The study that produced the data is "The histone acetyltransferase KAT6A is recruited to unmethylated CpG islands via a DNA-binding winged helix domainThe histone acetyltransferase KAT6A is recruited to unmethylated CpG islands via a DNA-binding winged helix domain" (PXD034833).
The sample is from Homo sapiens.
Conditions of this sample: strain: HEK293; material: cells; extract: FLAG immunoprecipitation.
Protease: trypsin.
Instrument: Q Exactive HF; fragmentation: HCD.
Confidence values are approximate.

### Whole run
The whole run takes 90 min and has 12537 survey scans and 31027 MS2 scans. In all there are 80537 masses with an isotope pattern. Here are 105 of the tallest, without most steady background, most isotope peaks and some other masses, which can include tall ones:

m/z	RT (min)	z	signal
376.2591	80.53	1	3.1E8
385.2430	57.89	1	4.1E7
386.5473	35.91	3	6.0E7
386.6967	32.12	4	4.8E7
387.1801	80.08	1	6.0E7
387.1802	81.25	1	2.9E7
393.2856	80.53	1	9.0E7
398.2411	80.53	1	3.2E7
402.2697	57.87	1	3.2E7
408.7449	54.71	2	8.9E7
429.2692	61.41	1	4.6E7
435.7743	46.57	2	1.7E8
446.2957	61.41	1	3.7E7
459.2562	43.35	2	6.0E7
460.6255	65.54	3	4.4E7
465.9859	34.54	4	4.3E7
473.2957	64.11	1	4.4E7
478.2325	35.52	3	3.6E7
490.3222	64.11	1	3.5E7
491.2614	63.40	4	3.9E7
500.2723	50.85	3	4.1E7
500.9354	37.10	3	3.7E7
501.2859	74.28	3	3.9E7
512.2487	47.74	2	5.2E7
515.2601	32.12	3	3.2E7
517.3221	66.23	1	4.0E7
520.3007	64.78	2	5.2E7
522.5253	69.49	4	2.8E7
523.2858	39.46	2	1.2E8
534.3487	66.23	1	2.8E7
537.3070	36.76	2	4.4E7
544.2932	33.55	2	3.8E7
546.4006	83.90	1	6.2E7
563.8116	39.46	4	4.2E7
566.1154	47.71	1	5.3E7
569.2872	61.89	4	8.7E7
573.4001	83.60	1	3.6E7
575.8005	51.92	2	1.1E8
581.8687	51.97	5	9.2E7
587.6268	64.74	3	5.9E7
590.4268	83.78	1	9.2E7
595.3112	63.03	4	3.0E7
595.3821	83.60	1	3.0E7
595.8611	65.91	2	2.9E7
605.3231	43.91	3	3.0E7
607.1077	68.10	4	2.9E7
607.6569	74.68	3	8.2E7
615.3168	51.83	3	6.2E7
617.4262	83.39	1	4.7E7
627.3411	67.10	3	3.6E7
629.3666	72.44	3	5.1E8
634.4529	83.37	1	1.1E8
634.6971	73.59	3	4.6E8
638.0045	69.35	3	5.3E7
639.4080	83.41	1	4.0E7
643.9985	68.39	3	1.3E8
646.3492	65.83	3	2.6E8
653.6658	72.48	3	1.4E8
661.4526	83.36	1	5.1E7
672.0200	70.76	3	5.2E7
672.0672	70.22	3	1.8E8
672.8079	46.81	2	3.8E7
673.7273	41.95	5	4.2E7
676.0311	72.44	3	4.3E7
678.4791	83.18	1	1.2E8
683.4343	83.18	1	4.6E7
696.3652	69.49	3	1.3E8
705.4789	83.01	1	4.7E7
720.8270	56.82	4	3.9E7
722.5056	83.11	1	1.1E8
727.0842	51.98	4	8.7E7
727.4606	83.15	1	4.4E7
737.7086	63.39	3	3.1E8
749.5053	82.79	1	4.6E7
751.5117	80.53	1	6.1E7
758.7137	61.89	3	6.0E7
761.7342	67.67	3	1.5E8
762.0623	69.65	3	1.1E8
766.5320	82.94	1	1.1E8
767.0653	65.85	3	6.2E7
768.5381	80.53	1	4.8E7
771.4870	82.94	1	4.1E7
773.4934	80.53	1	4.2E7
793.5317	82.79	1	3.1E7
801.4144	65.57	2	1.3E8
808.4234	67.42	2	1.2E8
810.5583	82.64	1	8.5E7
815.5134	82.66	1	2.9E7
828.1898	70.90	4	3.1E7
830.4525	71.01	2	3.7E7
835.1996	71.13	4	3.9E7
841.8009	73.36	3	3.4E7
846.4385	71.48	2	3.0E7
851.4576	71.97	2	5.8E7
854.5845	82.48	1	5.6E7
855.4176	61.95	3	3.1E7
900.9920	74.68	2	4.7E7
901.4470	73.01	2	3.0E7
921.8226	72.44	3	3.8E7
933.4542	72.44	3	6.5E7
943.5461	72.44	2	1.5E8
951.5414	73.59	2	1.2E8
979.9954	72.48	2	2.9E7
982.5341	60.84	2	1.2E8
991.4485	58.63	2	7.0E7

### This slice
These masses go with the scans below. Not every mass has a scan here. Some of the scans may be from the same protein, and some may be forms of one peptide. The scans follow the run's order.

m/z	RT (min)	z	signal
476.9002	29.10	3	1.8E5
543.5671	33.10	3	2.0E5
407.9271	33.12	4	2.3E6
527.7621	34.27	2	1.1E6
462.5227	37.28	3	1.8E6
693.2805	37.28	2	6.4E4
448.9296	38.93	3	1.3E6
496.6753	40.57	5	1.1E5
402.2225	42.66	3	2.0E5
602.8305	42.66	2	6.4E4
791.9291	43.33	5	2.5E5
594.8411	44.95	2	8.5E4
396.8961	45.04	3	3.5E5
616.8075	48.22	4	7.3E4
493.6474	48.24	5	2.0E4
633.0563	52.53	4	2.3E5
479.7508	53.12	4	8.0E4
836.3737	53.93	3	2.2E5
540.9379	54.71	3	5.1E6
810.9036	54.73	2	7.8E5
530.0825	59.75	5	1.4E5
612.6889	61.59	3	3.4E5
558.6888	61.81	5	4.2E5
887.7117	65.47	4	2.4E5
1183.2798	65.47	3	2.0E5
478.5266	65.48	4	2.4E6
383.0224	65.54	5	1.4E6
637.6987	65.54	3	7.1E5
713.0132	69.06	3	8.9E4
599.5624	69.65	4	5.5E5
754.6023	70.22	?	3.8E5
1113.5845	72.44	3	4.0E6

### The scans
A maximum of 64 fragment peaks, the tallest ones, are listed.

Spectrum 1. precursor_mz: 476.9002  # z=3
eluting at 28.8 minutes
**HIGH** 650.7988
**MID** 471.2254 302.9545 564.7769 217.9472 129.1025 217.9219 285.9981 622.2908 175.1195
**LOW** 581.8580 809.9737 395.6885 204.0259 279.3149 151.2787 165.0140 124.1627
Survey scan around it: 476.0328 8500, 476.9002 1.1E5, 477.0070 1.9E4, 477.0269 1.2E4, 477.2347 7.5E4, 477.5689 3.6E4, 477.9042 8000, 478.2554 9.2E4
Peak annotations: 175.12 is y1 | 564.78 is y8 2+ | 622.29 is y9 2+ | 650.80 is y10 2+ | 471.23 is precursor-NH3 3+
Likeliest peptide: KGDFTRQEYER, highly likely

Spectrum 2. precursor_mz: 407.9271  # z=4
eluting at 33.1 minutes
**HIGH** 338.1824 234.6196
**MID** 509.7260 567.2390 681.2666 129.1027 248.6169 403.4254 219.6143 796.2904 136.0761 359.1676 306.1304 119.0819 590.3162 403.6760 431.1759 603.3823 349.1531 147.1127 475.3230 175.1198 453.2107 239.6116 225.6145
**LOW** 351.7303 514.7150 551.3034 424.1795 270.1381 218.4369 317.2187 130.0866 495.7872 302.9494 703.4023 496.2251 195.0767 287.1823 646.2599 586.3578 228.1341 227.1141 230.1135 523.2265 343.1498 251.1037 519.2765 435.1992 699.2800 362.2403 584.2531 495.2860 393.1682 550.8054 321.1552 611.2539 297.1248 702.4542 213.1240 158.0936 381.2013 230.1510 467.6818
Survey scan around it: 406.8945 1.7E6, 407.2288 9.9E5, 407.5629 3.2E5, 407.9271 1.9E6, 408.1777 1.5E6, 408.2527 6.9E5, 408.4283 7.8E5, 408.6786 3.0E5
Peak annotations: 175.12 is y1 | 338.18 is y2 | 453.21 is y3 | 584.25 is y4 | 699.28 is y5 | 509.73 is y7 2+ | 567.24 is y8 2+ | 424.18 is y9 3+ | 359.17 is b3 | 496.23 is b4 | 248.62 is b4 2+ | 611.25 is b5 | 306.13 is b5 2+ | 523.23 is b8 2+ | 349.15 is b8 3+ | 646.26 is b10 2+ | 431.18 is b10 3+ | 158.09 is y1-NH3 | 321.16 is y2-NH3 | 435.20 is y3-H2O | 681.27 is y5-H2O | 227.11 is b2-NH3 | 239.61 is b4-H2O 2+ | 297.12 is b5-H2O 2+ | 514.72 is b8-NH3 2+ | 403.43 is precursor-H2O 4+ | 136.08 is imm. Y | 403.68 is precursor-H2O 4+ isotope
Likeliest peptide: SRDHDYRDMDYR, almost certain
Further peaks fit a co-eluting peptide: TQGTKIASDGLK, 3+, precursor 406.89. Ions: 147.11 is y1 | 230.11 is b2 | 317.22 is y3 | 519.28 is y5 | 590.32 is y6 | 703.40 is y7

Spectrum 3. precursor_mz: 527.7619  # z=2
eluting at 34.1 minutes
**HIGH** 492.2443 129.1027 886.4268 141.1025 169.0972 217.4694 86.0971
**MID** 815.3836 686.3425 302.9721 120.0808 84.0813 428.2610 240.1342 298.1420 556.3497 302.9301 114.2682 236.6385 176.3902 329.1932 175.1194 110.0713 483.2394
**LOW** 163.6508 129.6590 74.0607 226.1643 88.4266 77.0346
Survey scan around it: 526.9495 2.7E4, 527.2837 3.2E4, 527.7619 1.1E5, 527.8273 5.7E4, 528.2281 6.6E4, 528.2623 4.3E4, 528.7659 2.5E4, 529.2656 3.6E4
Peak annotations: 175.12 is y1 | 329.19 is y3 | 428.26 is y4 | 686.34 is y6 | 815.38 is y7 | 886.43 is y8 | 492.24 is y9 2+ | 169.10 is b2 | 240.13 is b3 | 483.24 is y9-H2O 2+ | 141.10 is a2 | 298.14 is int PAE
Likeliest peptide: APAEEEVGPR, almost certain

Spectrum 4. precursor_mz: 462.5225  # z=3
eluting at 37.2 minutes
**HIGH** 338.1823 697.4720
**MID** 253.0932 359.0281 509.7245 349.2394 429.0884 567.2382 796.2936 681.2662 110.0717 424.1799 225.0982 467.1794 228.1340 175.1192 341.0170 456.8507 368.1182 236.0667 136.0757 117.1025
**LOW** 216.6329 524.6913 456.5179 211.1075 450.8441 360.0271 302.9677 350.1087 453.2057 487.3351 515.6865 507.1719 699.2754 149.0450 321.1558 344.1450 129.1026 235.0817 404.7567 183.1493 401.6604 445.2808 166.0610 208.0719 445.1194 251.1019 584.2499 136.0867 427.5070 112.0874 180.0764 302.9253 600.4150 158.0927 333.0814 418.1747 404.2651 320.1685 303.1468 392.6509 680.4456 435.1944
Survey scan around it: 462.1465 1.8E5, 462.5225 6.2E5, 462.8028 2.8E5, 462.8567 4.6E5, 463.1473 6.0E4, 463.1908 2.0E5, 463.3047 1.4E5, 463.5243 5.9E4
Relative to scan 2, the neutral mass is about 243.13 Da lighter. Shared peaks include scan 2's y1, y2, y3, y4, y5, y7 2+, y8 2+ and y9 3+. Shifted by that mass, divided by the ion's charge: scan 2's b4 to 253.09 (b2 here), b5 to 368.12 (b3 here), b8 2+ to 401.66 (b6 2+ here), b10 2+ to 524.69 (b8 2+ here).
Peak annotations: 175.12 is y1 | 338.18 is y2 | 453.21 is y3 | 584.25 is y4 | 699.28 is y5 | 509.72 is y7 2+ | 567.24 is y8 2+ | 424.18 is y9 3+ | 253.09 is b2 | 368.12 is b3 | 344.15 is b5 2+ | 401.66 is b6 2+ | 467.18 is b7 2+ | 524.69 is b8 2+ | 158.09 is y1-NH3 | 321.16 is y2-NH3 | 435.19 is y3-H2O | 681.27 is y5-H2O | 235.08 is b2-H2O | 350.11 is b3-H2O | 392.65 is b6-H2O 2+ | 515.69 is b8-H2O 2+ | 225.10 is a2 | 456.52 is precursor-H2O 3+ | 456.85 is precursor-NH3 3+ | 110.07 is imm. H | 112.09 is imm. R-NH3 | 136.08 is imm. Y
Likeliest peptide: DHDYRDMDYR, almost certain

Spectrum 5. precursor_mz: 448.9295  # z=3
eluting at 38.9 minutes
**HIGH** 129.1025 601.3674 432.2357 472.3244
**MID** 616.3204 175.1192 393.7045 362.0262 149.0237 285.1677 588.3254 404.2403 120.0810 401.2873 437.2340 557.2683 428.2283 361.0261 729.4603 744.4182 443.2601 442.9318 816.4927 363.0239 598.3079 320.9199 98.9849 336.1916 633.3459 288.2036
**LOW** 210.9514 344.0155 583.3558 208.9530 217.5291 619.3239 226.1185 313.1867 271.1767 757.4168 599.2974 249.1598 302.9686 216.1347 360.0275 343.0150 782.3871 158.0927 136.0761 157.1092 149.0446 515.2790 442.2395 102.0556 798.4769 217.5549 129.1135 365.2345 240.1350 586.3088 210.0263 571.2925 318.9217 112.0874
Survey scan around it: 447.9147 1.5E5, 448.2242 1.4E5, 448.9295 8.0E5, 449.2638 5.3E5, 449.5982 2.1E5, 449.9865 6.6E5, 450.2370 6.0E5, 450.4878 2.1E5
Peak annotations: 175.12 is y1 | 288.20 is y2 | 401.29 is y3 | 472.32 is y4 | 601.37 is y5 | 729.46 is y6 | 365.23 is y6 2+ | 816.49 is y7 | 285.17 is b2 | 432.24 is b3 | 616.32 is b5 | 744.42 is b6 | 437.23 is b7 2+ | 157.11 is y1-H2O | 158.09 is y1-NH3 | 271.18 is y2-NH3 | 583.36 is y5-H2O | 798.48 is y7-H2O | 598.31 is b5-H2O | 599.30 is b5-NH3 | 428.23 is b7-H2O 2+ | 129.11 is a1 | 404.24 is a3 | 588.33 is a5 | 216.13 is int SK | 313.19 is int PSK | 102.06 is imm. E | 112.09 is imm. R-NH3 | 120.08 is imm. F
Likeliest peptide: RQFPSKEALIR, almost certain

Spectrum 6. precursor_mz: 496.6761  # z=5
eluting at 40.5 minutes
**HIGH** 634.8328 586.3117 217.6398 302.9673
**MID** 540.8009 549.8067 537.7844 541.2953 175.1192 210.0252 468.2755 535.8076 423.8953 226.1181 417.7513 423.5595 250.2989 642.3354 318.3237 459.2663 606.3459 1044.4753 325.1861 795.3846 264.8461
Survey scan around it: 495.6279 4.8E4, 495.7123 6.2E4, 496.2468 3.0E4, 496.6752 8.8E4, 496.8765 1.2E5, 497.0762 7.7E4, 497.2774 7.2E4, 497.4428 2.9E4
Peak annotations: 537.78 is y9 2+ | 586.31 is y10 2+ | 634.83 is y11 2+ | 423.56 is y11 3+ | 417.75 is b8 2+ | 549.81 is b10 2+ | 606.35 is b11 2+ | 540.80 is b10-H2O 2+ | 541.30 is b10-NH3 2+ | 226.12 is int PQ | 325.19 is int PQV | 423.90 is y11 3+ isotope
Likeliest peptide: GRPKAPQVYTIPPPKEQMAKDK, about even

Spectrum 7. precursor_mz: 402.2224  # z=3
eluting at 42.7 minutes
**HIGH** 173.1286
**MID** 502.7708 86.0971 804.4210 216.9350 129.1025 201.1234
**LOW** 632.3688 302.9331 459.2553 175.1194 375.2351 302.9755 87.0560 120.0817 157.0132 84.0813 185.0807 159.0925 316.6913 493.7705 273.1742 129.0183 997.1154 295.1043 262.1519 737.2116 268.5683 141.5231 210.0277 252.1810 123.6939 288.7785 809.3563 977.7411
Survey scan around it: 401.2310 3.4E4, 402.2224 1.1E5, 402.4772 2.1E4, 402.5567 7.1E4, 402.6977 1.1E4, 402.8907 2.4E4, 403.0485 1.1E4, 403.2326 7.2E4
Peak annotations: 175.12 is y1 | 262.15 is y2 | 375.24 is y3 | 632.37 is y5 | 316.69 is y5 2+ | 804.42 is y7 | 459.26 is y8 2+ | 502.77 is y9 2+ | 201.12 is b2 | 493.77 is y9-H2O 2+ | 173.13 is a2 | 84.08 is imm. K-NH3 | 86.10 is imm. L/I
Likeliest peptide: SLSLGDKEISR, almost certain

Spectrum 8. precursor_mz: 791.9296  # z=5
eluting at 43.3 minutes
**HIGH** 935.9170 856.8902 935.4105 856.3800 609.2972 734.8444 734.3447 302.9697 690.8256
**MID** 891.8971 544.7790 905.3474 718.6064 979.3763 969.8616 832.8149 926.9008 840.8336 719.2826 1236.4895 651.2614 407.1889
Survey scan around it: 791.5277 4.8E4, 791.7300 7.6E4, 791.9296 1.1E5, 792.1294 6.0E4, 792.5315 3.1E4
Peak annotations: 544.78 is y10 2+ | 609.30 is y11 2+ | 690.83 is y12 2+ | 734.34 is y13 2+ | 856.38 is y15 2+ | 891.90 is y16 2+ | 935.41 is y17 2+ | 926.90 is y17-NH3 2+ | 905.35 is b16-H2O 2+ | 969.86 is b17-H2O 2+ | 734.84 is y13 2+ isotope | 935.92 is y17 2+ isotope
Likeliest peptide: EYGSQEGKHDYDDSSEEQSAEDSYEASPGSETQRR at M+2, about even

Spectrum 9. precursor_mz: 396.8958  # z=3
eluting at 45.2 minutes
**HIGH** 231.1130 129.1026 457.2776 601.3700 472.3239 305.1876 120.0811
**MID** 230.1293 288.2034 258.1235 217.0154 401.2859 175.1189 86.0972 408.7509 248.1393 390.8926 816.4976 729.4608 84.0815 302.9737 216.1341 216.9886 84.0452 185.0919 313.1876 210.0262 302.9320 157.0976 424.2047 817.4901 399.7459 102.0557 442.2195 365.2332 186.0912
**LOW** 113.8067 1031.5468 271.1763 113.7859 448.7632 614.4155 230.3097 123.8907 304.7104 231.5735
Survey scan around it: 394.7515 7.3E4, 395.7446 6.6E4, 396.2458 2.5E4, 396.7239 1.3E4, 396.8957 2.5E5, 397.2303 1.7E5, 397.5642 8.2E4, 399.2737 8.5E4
Against scan 5, this peptide measures about 156.10 Da lighter. Recurring here: scan 5's y1, y2, y3, y4, y5, y6, y6 2+ and y7.
Peak annotations: 175.12 is y1 | 288.20 is y2 | 401.29 is y3 | 472.32 is y4 | 601.37 is y5 | 729.46 is y6 | 365.23 is y6 2+ | 816.50 is y7 | 408.75 is y7 2+ | 457.28 is y8 2+ | 305.19 is y8 3+ | 271.18 is y2-NH3 | 399.75 is y7-H2O 2+ | 448.76 is y8-NH3 2+ | 258.12 is b2-H2O | 248.14 is a2 | 390.89 is precursor-H2O 3+ | 157.10 is int PS-CO | 185.09 is int PS | 216.13 is int SK | 313.19 is int PSK | 84.05 is imm. E-H2O | 84.08 is imm. K-NH3 | 86.10 is imm. L/I | 102.06 is imm. E | 120.08 is imm. F
Likeliest peptide: QFPSKEALIR, almost certain

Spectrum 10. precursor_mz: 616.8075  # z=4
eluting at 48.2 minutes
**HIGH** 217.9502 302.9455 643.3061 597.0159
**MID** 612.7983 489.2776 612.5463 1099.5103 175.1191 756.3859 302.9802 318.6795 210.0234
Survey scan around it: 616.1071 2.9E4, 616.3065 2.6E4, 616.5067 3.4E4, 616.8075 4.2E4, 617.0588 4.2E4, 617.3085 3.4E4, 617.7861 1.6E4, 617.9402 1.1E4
Peak annotations: 175.12 is y1 | 489.28 is y4 | 318.68 is y5 2+ | 643.31 is b5 | 756.39 is b6 | 1099.51 is b9 | 612.55 is precursor-NH3 4+ | 612.80 is precursor-NH3 4+ isotope
Likeliest peptide: VREEEIEVDSRVADNSFDAKR, highly likely

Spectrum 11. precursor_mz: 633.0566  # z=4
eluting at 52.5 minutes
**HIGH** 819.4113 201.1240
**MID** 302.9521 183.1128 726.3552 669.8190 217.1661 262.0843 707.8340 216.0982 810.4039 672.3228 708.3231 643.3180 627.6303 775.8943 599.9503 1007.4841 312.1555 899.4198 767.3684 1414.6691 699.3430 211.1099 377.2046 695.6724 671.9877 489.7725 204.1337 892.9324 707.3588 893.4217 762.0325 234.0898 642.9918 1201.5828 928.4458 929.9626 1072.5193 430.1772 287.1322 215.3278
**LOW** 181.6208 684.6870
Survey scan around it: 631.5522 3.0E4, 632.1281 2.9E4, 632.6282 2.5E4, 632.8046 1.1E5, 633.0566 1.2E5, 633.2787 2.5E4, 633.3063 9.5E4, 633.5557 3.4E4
Peak annotations: 204.13 is y2 | 699.34 is y6 | 1414.67 is y13 | 707.83 is y13 2+ | 892.93 is y17 2+ | 928.45 is y18 2+ | 642.99 is y19 3+ | 1007.48 is y20 2+ | 671.99 is y20 3+ | 695.67 is y21 3+ | 767.37 is y23 3+ | 211.11 is b2-H2O | 312.16 is b3-H2O | 775.89 is b17-NH3 2+ | 201.12 is a2 | 672.32 is y20 3+ isotope
Likeliest peptide: EVTNASAAGNKAPGKGNMMSNFFGK at M+1, highly likely

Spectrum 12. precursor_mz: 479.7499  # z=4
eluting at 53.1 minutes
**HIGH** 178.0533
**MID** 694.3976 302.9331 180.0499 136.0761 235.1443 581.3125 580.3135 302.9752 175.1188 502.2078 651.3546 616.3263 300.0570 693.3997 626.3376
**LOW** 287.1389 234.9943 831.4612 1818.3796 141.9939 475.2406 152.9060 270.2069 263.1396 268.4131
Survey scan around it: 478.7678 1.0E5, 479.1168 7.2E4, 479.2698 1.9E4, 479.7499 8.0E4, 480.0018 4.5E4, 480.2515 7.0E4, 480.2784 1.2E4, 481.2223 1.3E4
Peak annotations: 175.12 is y1 | 475.24 is y3 | 580.31 is y9 2+ | 651.35 is y11 2+ | 502.21 is b4 | 136.08 is imm. Y
Likeliest peptide: C[Carbamidomethyl]LNNLAASQLKLDHYR, highly likely

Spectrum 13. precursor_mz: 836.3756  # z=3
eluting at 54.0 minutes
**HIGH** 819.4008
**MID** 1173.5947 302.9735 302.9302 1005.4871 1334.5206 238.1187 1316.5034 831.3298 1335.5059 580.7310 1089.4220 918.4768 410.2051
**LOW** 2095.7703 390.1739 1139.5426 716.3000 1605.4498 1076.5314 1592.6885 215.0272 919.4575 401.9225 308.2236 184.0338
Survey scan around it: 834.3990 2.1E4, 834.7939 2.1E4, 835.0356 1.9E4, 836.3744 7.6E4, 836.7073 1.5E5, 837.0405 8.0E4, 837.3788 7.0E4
Peak annotations: 819.40 is y7 | 410.21 is y7 2+ | 918.48 is y8 | 1005.49 is y9 | 1076.53 is y10 | 1173.59 is y11 | 716.30 is b5 | 831.33 is b6 | 1089.42 is b9 | 580.73 is b10 2+ | 1334.52 is b12 | 1316.50 is b12-H2O
Likeliest peptide: ERDWEN[Deamidated]GSNASSPASVPEYTGPR, highly likely

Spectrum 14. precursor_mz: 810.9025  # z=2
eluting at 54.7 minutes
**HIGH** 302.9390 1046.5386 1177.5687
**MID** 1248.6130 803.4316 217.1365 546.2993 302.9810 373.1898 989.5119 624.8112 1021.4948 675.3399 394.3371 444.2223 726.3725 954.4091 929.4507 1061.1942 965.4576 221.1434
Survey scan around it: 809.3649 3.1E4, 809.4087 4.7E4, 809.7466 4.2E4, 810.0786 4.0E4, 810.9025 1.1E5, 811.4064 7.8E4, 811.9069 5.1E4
Peak annotations: 546.30 is y6 | 675.34 is y7 | 803.43 is y8 | 989.51 is y9 | 1046.54 is y10 | 1177.57 is y11 | 1248.61 is y12 | 624.81 is y12 2+ | 373.19 is b3 | 444.22 is b4 | 217.14 is a2
Likeliest peptide: MLQAMGWKEGSGLGR, almost certain

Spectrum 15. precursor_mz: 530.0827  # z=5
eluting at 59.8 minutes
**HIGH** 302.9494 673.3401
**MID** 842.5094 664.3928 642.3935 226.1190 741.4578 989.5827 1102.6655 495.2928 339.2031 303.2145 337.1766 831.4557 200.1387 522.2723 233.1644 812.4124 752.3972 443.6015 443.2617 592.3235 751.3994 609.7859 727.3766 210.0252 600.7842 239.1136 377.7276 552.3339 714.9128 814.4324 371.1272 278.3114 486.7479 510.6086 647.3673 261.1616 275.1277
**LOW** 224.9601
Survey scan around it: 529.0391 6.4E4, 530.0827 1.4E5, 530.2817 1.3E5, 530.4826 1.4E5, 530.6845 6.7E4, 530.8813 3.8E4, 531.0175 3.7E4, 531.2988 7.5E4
Peak annotations: 303.21 is y2 | 642.39 is y5 | 741.46 is y6 | 842.51 is y7 | 989.58 is y8 | 495.29 is y8 2+ | 1102.67 is y9 | 664.39 is y11 2+ | 443.26 is y11 3+ | 714.91 is y12 2+ | 609.79 is b11 2+ | 814.43 is y14-NH3 2+ | 600.78 is b11-H2O 2+ | 339.20 is int PQL
Likeliest peptide: KKIEEAMDGSETPQLFTVLPEKR, highly likely

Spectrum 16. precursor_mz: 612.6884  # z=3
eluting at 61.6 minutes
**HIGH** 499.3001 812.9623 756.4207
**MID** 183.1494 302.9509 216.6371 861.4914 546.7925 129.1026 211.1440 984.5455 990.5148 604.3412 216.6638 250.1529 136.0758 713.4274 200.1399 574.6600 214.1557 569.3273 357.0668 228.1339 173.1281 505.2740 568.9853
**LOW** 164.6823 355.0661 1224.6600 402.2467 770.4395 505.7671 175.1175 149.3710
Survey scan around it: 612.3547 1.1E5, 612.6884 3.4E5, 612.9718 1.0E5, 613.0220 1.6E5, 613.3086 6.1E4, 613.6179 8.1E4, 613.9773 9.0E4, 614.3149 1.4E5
Peak annotations: 175.12 is y1 | 402.25 is y4 | 499.30 is y5 | 250.15 is y5 2+ | 713.43 is y7 | 756.42 is y14 2+ | 812.96 is y15 2+ | 861.49 is y16 2+ | 574.66 is y16 3+ | 211.14 is b2 | 183.15 is a2 | 228.13 is int LGG
Likeliest peptide: LPLGTRLDQQTLPLGGR at M+1, highly likely

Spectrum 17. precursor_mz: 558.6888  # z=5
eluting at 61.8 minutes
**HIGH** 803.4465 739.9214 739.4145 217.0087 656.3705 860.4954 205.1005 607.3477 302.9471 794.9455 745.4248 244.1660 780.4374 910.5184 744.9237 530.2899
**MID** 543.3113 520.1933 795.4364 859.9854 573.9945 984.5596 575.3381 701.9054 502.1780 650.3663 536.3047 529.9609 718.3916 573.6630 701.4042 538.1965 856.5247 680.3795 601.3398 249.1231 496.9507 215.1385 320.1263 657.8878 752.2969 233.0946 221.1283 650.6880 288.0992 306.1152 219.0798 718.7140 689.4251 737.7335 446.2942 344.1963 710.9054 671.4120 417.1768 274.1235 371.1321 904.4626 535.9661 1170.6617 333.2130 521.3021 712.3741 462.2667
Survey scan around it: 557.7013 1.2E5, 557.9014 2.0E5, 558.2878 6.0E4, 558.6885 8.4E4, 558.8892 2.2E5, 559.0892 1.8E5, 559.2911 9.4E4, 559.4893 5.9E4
Peak annotations: 244.17 is y2 | 543.31 is y5 | 671.41 is y6 | 856.52 is y8 | 1170.66 is y10 | 710.91 is y12 2+ | 739.41 is y13 2+ | 803.45 is y14 2+ | 535.97 is y14 3+ | 859.99 is y15 2+ | 573.66 is y15 3+ | 910.52 is y16 2+ | 607.35 is y16 3+ | 656.37 is y17 3+ | 718.39 is y19 3+ | 233.09 is b2 | 320.13 is b3 | 538.20 is b5 | 752.30 is b7 | 701.91 is y12-H2O 2+ | 794.95 is y14-NH3 2+ | 520.19 is b5-H2O | 205.10 is a2 | 215.14 is int TI | 219.08 is int MS | 221.13 is int FT-CO | 249.12 is int FT | 573.99 is y15 3+ isotope | 739.92 is y13 2+ isotope
Likeliest peptide: TMSMSVDAFTIQGHLWQGKKPTTPK, almost certain

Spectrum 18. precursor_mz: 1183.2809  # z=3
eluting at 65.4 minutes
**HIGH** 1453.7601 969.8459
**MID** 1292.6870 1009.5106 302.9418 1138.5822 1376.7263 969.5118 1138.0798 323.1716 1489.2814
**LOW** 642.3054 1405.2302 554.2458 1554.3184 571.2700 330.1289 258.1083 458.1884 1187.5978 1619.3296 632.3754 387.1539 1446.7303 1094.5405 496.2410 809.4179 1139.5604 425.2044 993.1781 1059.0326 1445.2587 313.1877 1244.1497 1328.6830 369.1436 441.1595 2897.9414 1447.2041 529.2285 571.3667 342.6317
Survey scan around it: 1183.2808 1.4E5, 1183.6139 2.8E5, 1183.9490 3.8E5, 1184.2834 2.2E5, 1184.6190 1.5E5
Peak annotations: 809.42 is y16 2+ | 1009.51 is y20 2+ | 1059.03 is y21 2+ | 1138.08 is y23 2+ | 1187.60 is y24 2+ | 1244.15 is y25 2+ | 1292.69 is y26 2+ | 1376.73 is y28 2+ | 1405.23 is y29 2+ | 1453.76 is y30 2+ | 1489.28 is y31 2+ | 313.19 is b3 | 571.27 is b5 | 642.31 is b6 | 1445.26 is y30-NH3 2+ | 425.20 is b4-NH3 | 554.25 is b5-NH3 | 258.11 is int QE | 323.17 is int APGP | 330.13 is int EEA | 458.19 is int AQEE | 1138.58 is y23 2+ isotope
Likeliest peptide: LAQEEAPGPAPLVSAVPMATPAPAARAPAEEEVGPR, highly likely

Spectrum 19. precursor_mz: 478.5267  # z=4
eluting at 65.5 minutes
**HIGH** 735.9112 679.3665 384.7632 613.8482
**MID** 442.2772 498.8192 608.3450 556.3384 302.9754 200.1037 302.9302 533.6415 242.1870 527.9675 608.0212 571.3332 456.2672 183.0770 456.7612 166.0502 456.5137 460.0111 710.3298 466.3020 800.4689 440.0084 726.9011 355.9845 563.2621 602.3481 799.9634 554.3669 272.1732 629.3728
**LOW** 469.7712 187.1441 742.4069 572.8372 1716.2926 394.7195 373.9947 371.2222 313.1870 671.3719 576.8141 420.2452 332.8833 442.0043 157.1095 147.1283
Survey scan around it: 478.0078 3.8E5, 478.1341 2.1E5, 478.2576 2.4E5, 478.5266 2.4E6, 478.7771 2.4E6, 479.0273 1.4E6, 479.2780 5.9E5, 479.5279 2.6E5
Peak annotations: 272.17 is y2 | 384.76 is y6 2+ | 442.28 is y7 2+ | 498.82 is y8 2+ | 332.88 is y8 3+ | 556.34 is y9 2+ | 371.22 is y9 3+ | 613.85 is y10 2+ | 679.37 is y11 2+ | 735.91 is y12 2+ | 799.96 is y13 2+ | 533.64 is y13 3+ | 571.33 is y14 3+ | 200.10 is b2 | 313.19 is b3 | 554.37 is b5 | 742.41 is b13 2+ | 157.11 is y1-H2O | 726.90 is y12-H2O 2+ | 183.08 is b2-NH3 | 242.19 is int LK | 800.47 is y13 2+ isotope
Likeliest peptide: AQLKLMDDLDKVLRPR, almost certain

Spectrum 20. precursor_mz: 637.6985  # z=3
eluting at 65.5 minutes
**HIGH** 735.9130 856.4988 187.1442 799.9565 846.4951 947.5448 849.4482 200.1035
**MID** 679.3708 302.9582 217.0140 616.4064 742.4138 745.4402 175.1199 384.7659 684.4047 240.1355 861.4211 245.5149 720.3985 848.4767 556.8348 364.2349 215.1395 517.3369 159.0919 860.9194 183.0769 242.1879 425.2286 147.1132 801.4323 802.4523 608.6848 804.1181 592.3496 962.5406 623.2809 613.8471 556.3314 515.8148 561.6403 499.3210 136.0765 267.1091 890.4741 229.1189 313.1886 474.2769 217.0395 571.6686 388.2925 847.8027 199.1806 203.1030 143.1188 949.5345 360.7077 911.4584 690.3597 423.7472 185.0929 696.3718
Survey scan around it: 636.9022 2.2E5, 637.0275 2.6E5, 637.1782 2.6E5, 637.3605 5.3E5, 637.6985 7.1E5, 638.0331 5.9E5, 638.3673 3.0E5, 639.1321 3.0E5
The same neutral mass as scan 19, at another charge and at about the same time. The peaks in common include scan 19's b3, b13 2+, y6 2+, y9 2+, y10 2+, y11 2+, y12 2+ and y13 2+.
Peak annotations: 175.12 is y1 | 384.77 is y6 2+ | 556.33 is y9 2+ | 613.85 is y10 2+ | 679.37 is y11 2+ | 735.91 is y12 2+ | 799.96 is y13 2+ | 856.50 is y14 2+ | 200.10 is b2 | 313.19 is b3 | 742.41 is b13 2+ | 183.08 is b2-NH3
Likeliest peptide: AQLKLMDDLDKVLRPR, almost certain

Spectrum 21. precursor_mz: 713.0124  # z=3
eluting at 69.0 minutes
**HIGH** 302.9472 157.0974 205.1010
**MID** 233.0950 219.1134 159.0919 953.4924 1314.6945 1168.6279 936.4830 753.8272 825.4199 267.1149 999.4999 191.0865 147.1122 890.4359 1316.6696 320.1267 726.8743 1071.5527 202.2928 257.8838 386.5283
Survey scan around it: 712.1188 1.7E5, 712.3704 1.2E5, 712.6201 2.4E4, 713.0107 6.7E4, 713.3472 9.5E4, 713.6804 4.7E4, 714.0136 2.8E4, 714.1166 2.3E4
Peak annotations: 147.11 is y1 | 953.49 is y8 | 1314.69 is y11 | 233.10 is b2 | 320.13 is b3 | 205.10 is a2 | 159.09 is imm. W
Likeliest peptide: TMSMSVDAFTIQGHLWQGK, highly likely

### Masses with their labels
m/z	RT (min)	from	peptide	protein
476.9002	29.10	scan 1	KGDFTRQEYER	CAMSAP3
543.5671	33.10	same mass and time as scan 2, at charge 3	SRDHDYRDMDYR	RBM10
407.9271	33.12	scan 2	SRDHDYRDMDYR	RBM10
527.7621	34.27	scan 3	APAEEEVGPR	CAMSAP3
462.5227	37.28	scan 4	DHDYRDMDYR	RBM10
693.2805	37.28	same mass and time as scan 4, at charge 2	DHDYRDMDYR	RBM10
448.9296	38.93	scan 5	RQFPSKEALIR	RBM10
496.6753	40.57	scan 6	GRPKAPQVYTIPPPKEQMAKDK (uncertain)	-
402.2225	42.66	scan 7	SLSLGDKEISR	SYNRG
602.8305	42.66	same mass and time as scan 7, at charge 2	SLSLGDKEISR	SYNRG
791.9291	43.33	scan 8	EYGSQEGKHDYDDSSEEQSAEDSYEASPGSETQRR at M+2 (uncertain)	RBM10, if the peptide is right
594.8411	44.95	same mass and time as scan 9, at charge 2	QFPSKEALIR	RBM10
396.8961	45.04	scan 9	QFPSKEALIR	RBM10
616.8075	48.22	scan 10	VREEEIEVDSRVADNSFDAKR	NOLC1
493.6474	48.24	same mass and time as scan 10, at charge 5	VREEEIEVDSRVADNSFDAKR	NOLC1
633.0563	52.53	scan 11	EVTNASAAGNKAPGKGNMMSNFFGK at M+1	POLD3
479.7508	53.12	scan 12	C[Carbamidomethyl]LNNLAASQLKLDHYR	FKBP8
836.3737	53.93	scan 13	ERDWEN[Deamidated]GSNASSPASVPEYTGPR	CAMSAP3
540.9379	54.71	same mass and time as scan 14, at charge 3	MLQAMGWKEGSGLGR	RBM10
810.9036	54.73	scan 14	MLQAMGWKEGSGLGR	RBM10
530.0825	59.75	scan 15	KKIEEAMDGSETPQLFTVLPEKR	SF3B2
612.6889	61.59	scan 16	LPLGTRLDQQTLPLGGR at M+1	RBM10
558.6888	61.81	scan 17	TMSMSVDAFTIQGHLWQGKKPTTPK	CAMSAP3
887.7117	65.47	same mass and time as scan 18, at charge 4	LAQEEAPGPAPLVSAVPMATPAPAARAPAEEEVGPR	CAMSAP3
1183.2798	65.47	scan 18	LAQEEAPGPAPLVSAVPMATPAPAARAPAEEEVGPR	CAMSAP3
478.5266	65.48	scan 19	AQLKLMDDLDKVLRPR	CAMSAP3
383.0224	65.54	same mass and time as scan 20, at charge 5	AQLKLMDDLDKVLRPR	CAMSAP3
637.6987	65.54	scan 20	AQLKLMDDLDKVLRPR	CAMSAP3
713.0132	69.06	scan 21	TMSMSVDAFTIQGHLWQGK	CAMSAP3
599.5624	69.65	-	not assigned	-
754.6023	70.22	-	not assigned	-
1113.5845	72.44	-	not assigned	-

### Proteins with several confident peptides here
- Scans 1, 3, 13, 17, 18, 19, 20 and 21: 7 peptides of Calmodulin-regulated spectrin-associated protein 3 (CAMSAP3, Q9P1Y5). These scans cover residues 938-984, 986-1001, 1089-1111 and 1218-1242 of its 1249 residues.
- Scans 2, 4, 5, 9, 14 and 16: 6 peptides of RNA-binding protein 10 (RBM10, P98175). These scans cover residues 31-42, 247-263, 766-776 and 865-879 of its 930 residues. Scan 8 may belong here too.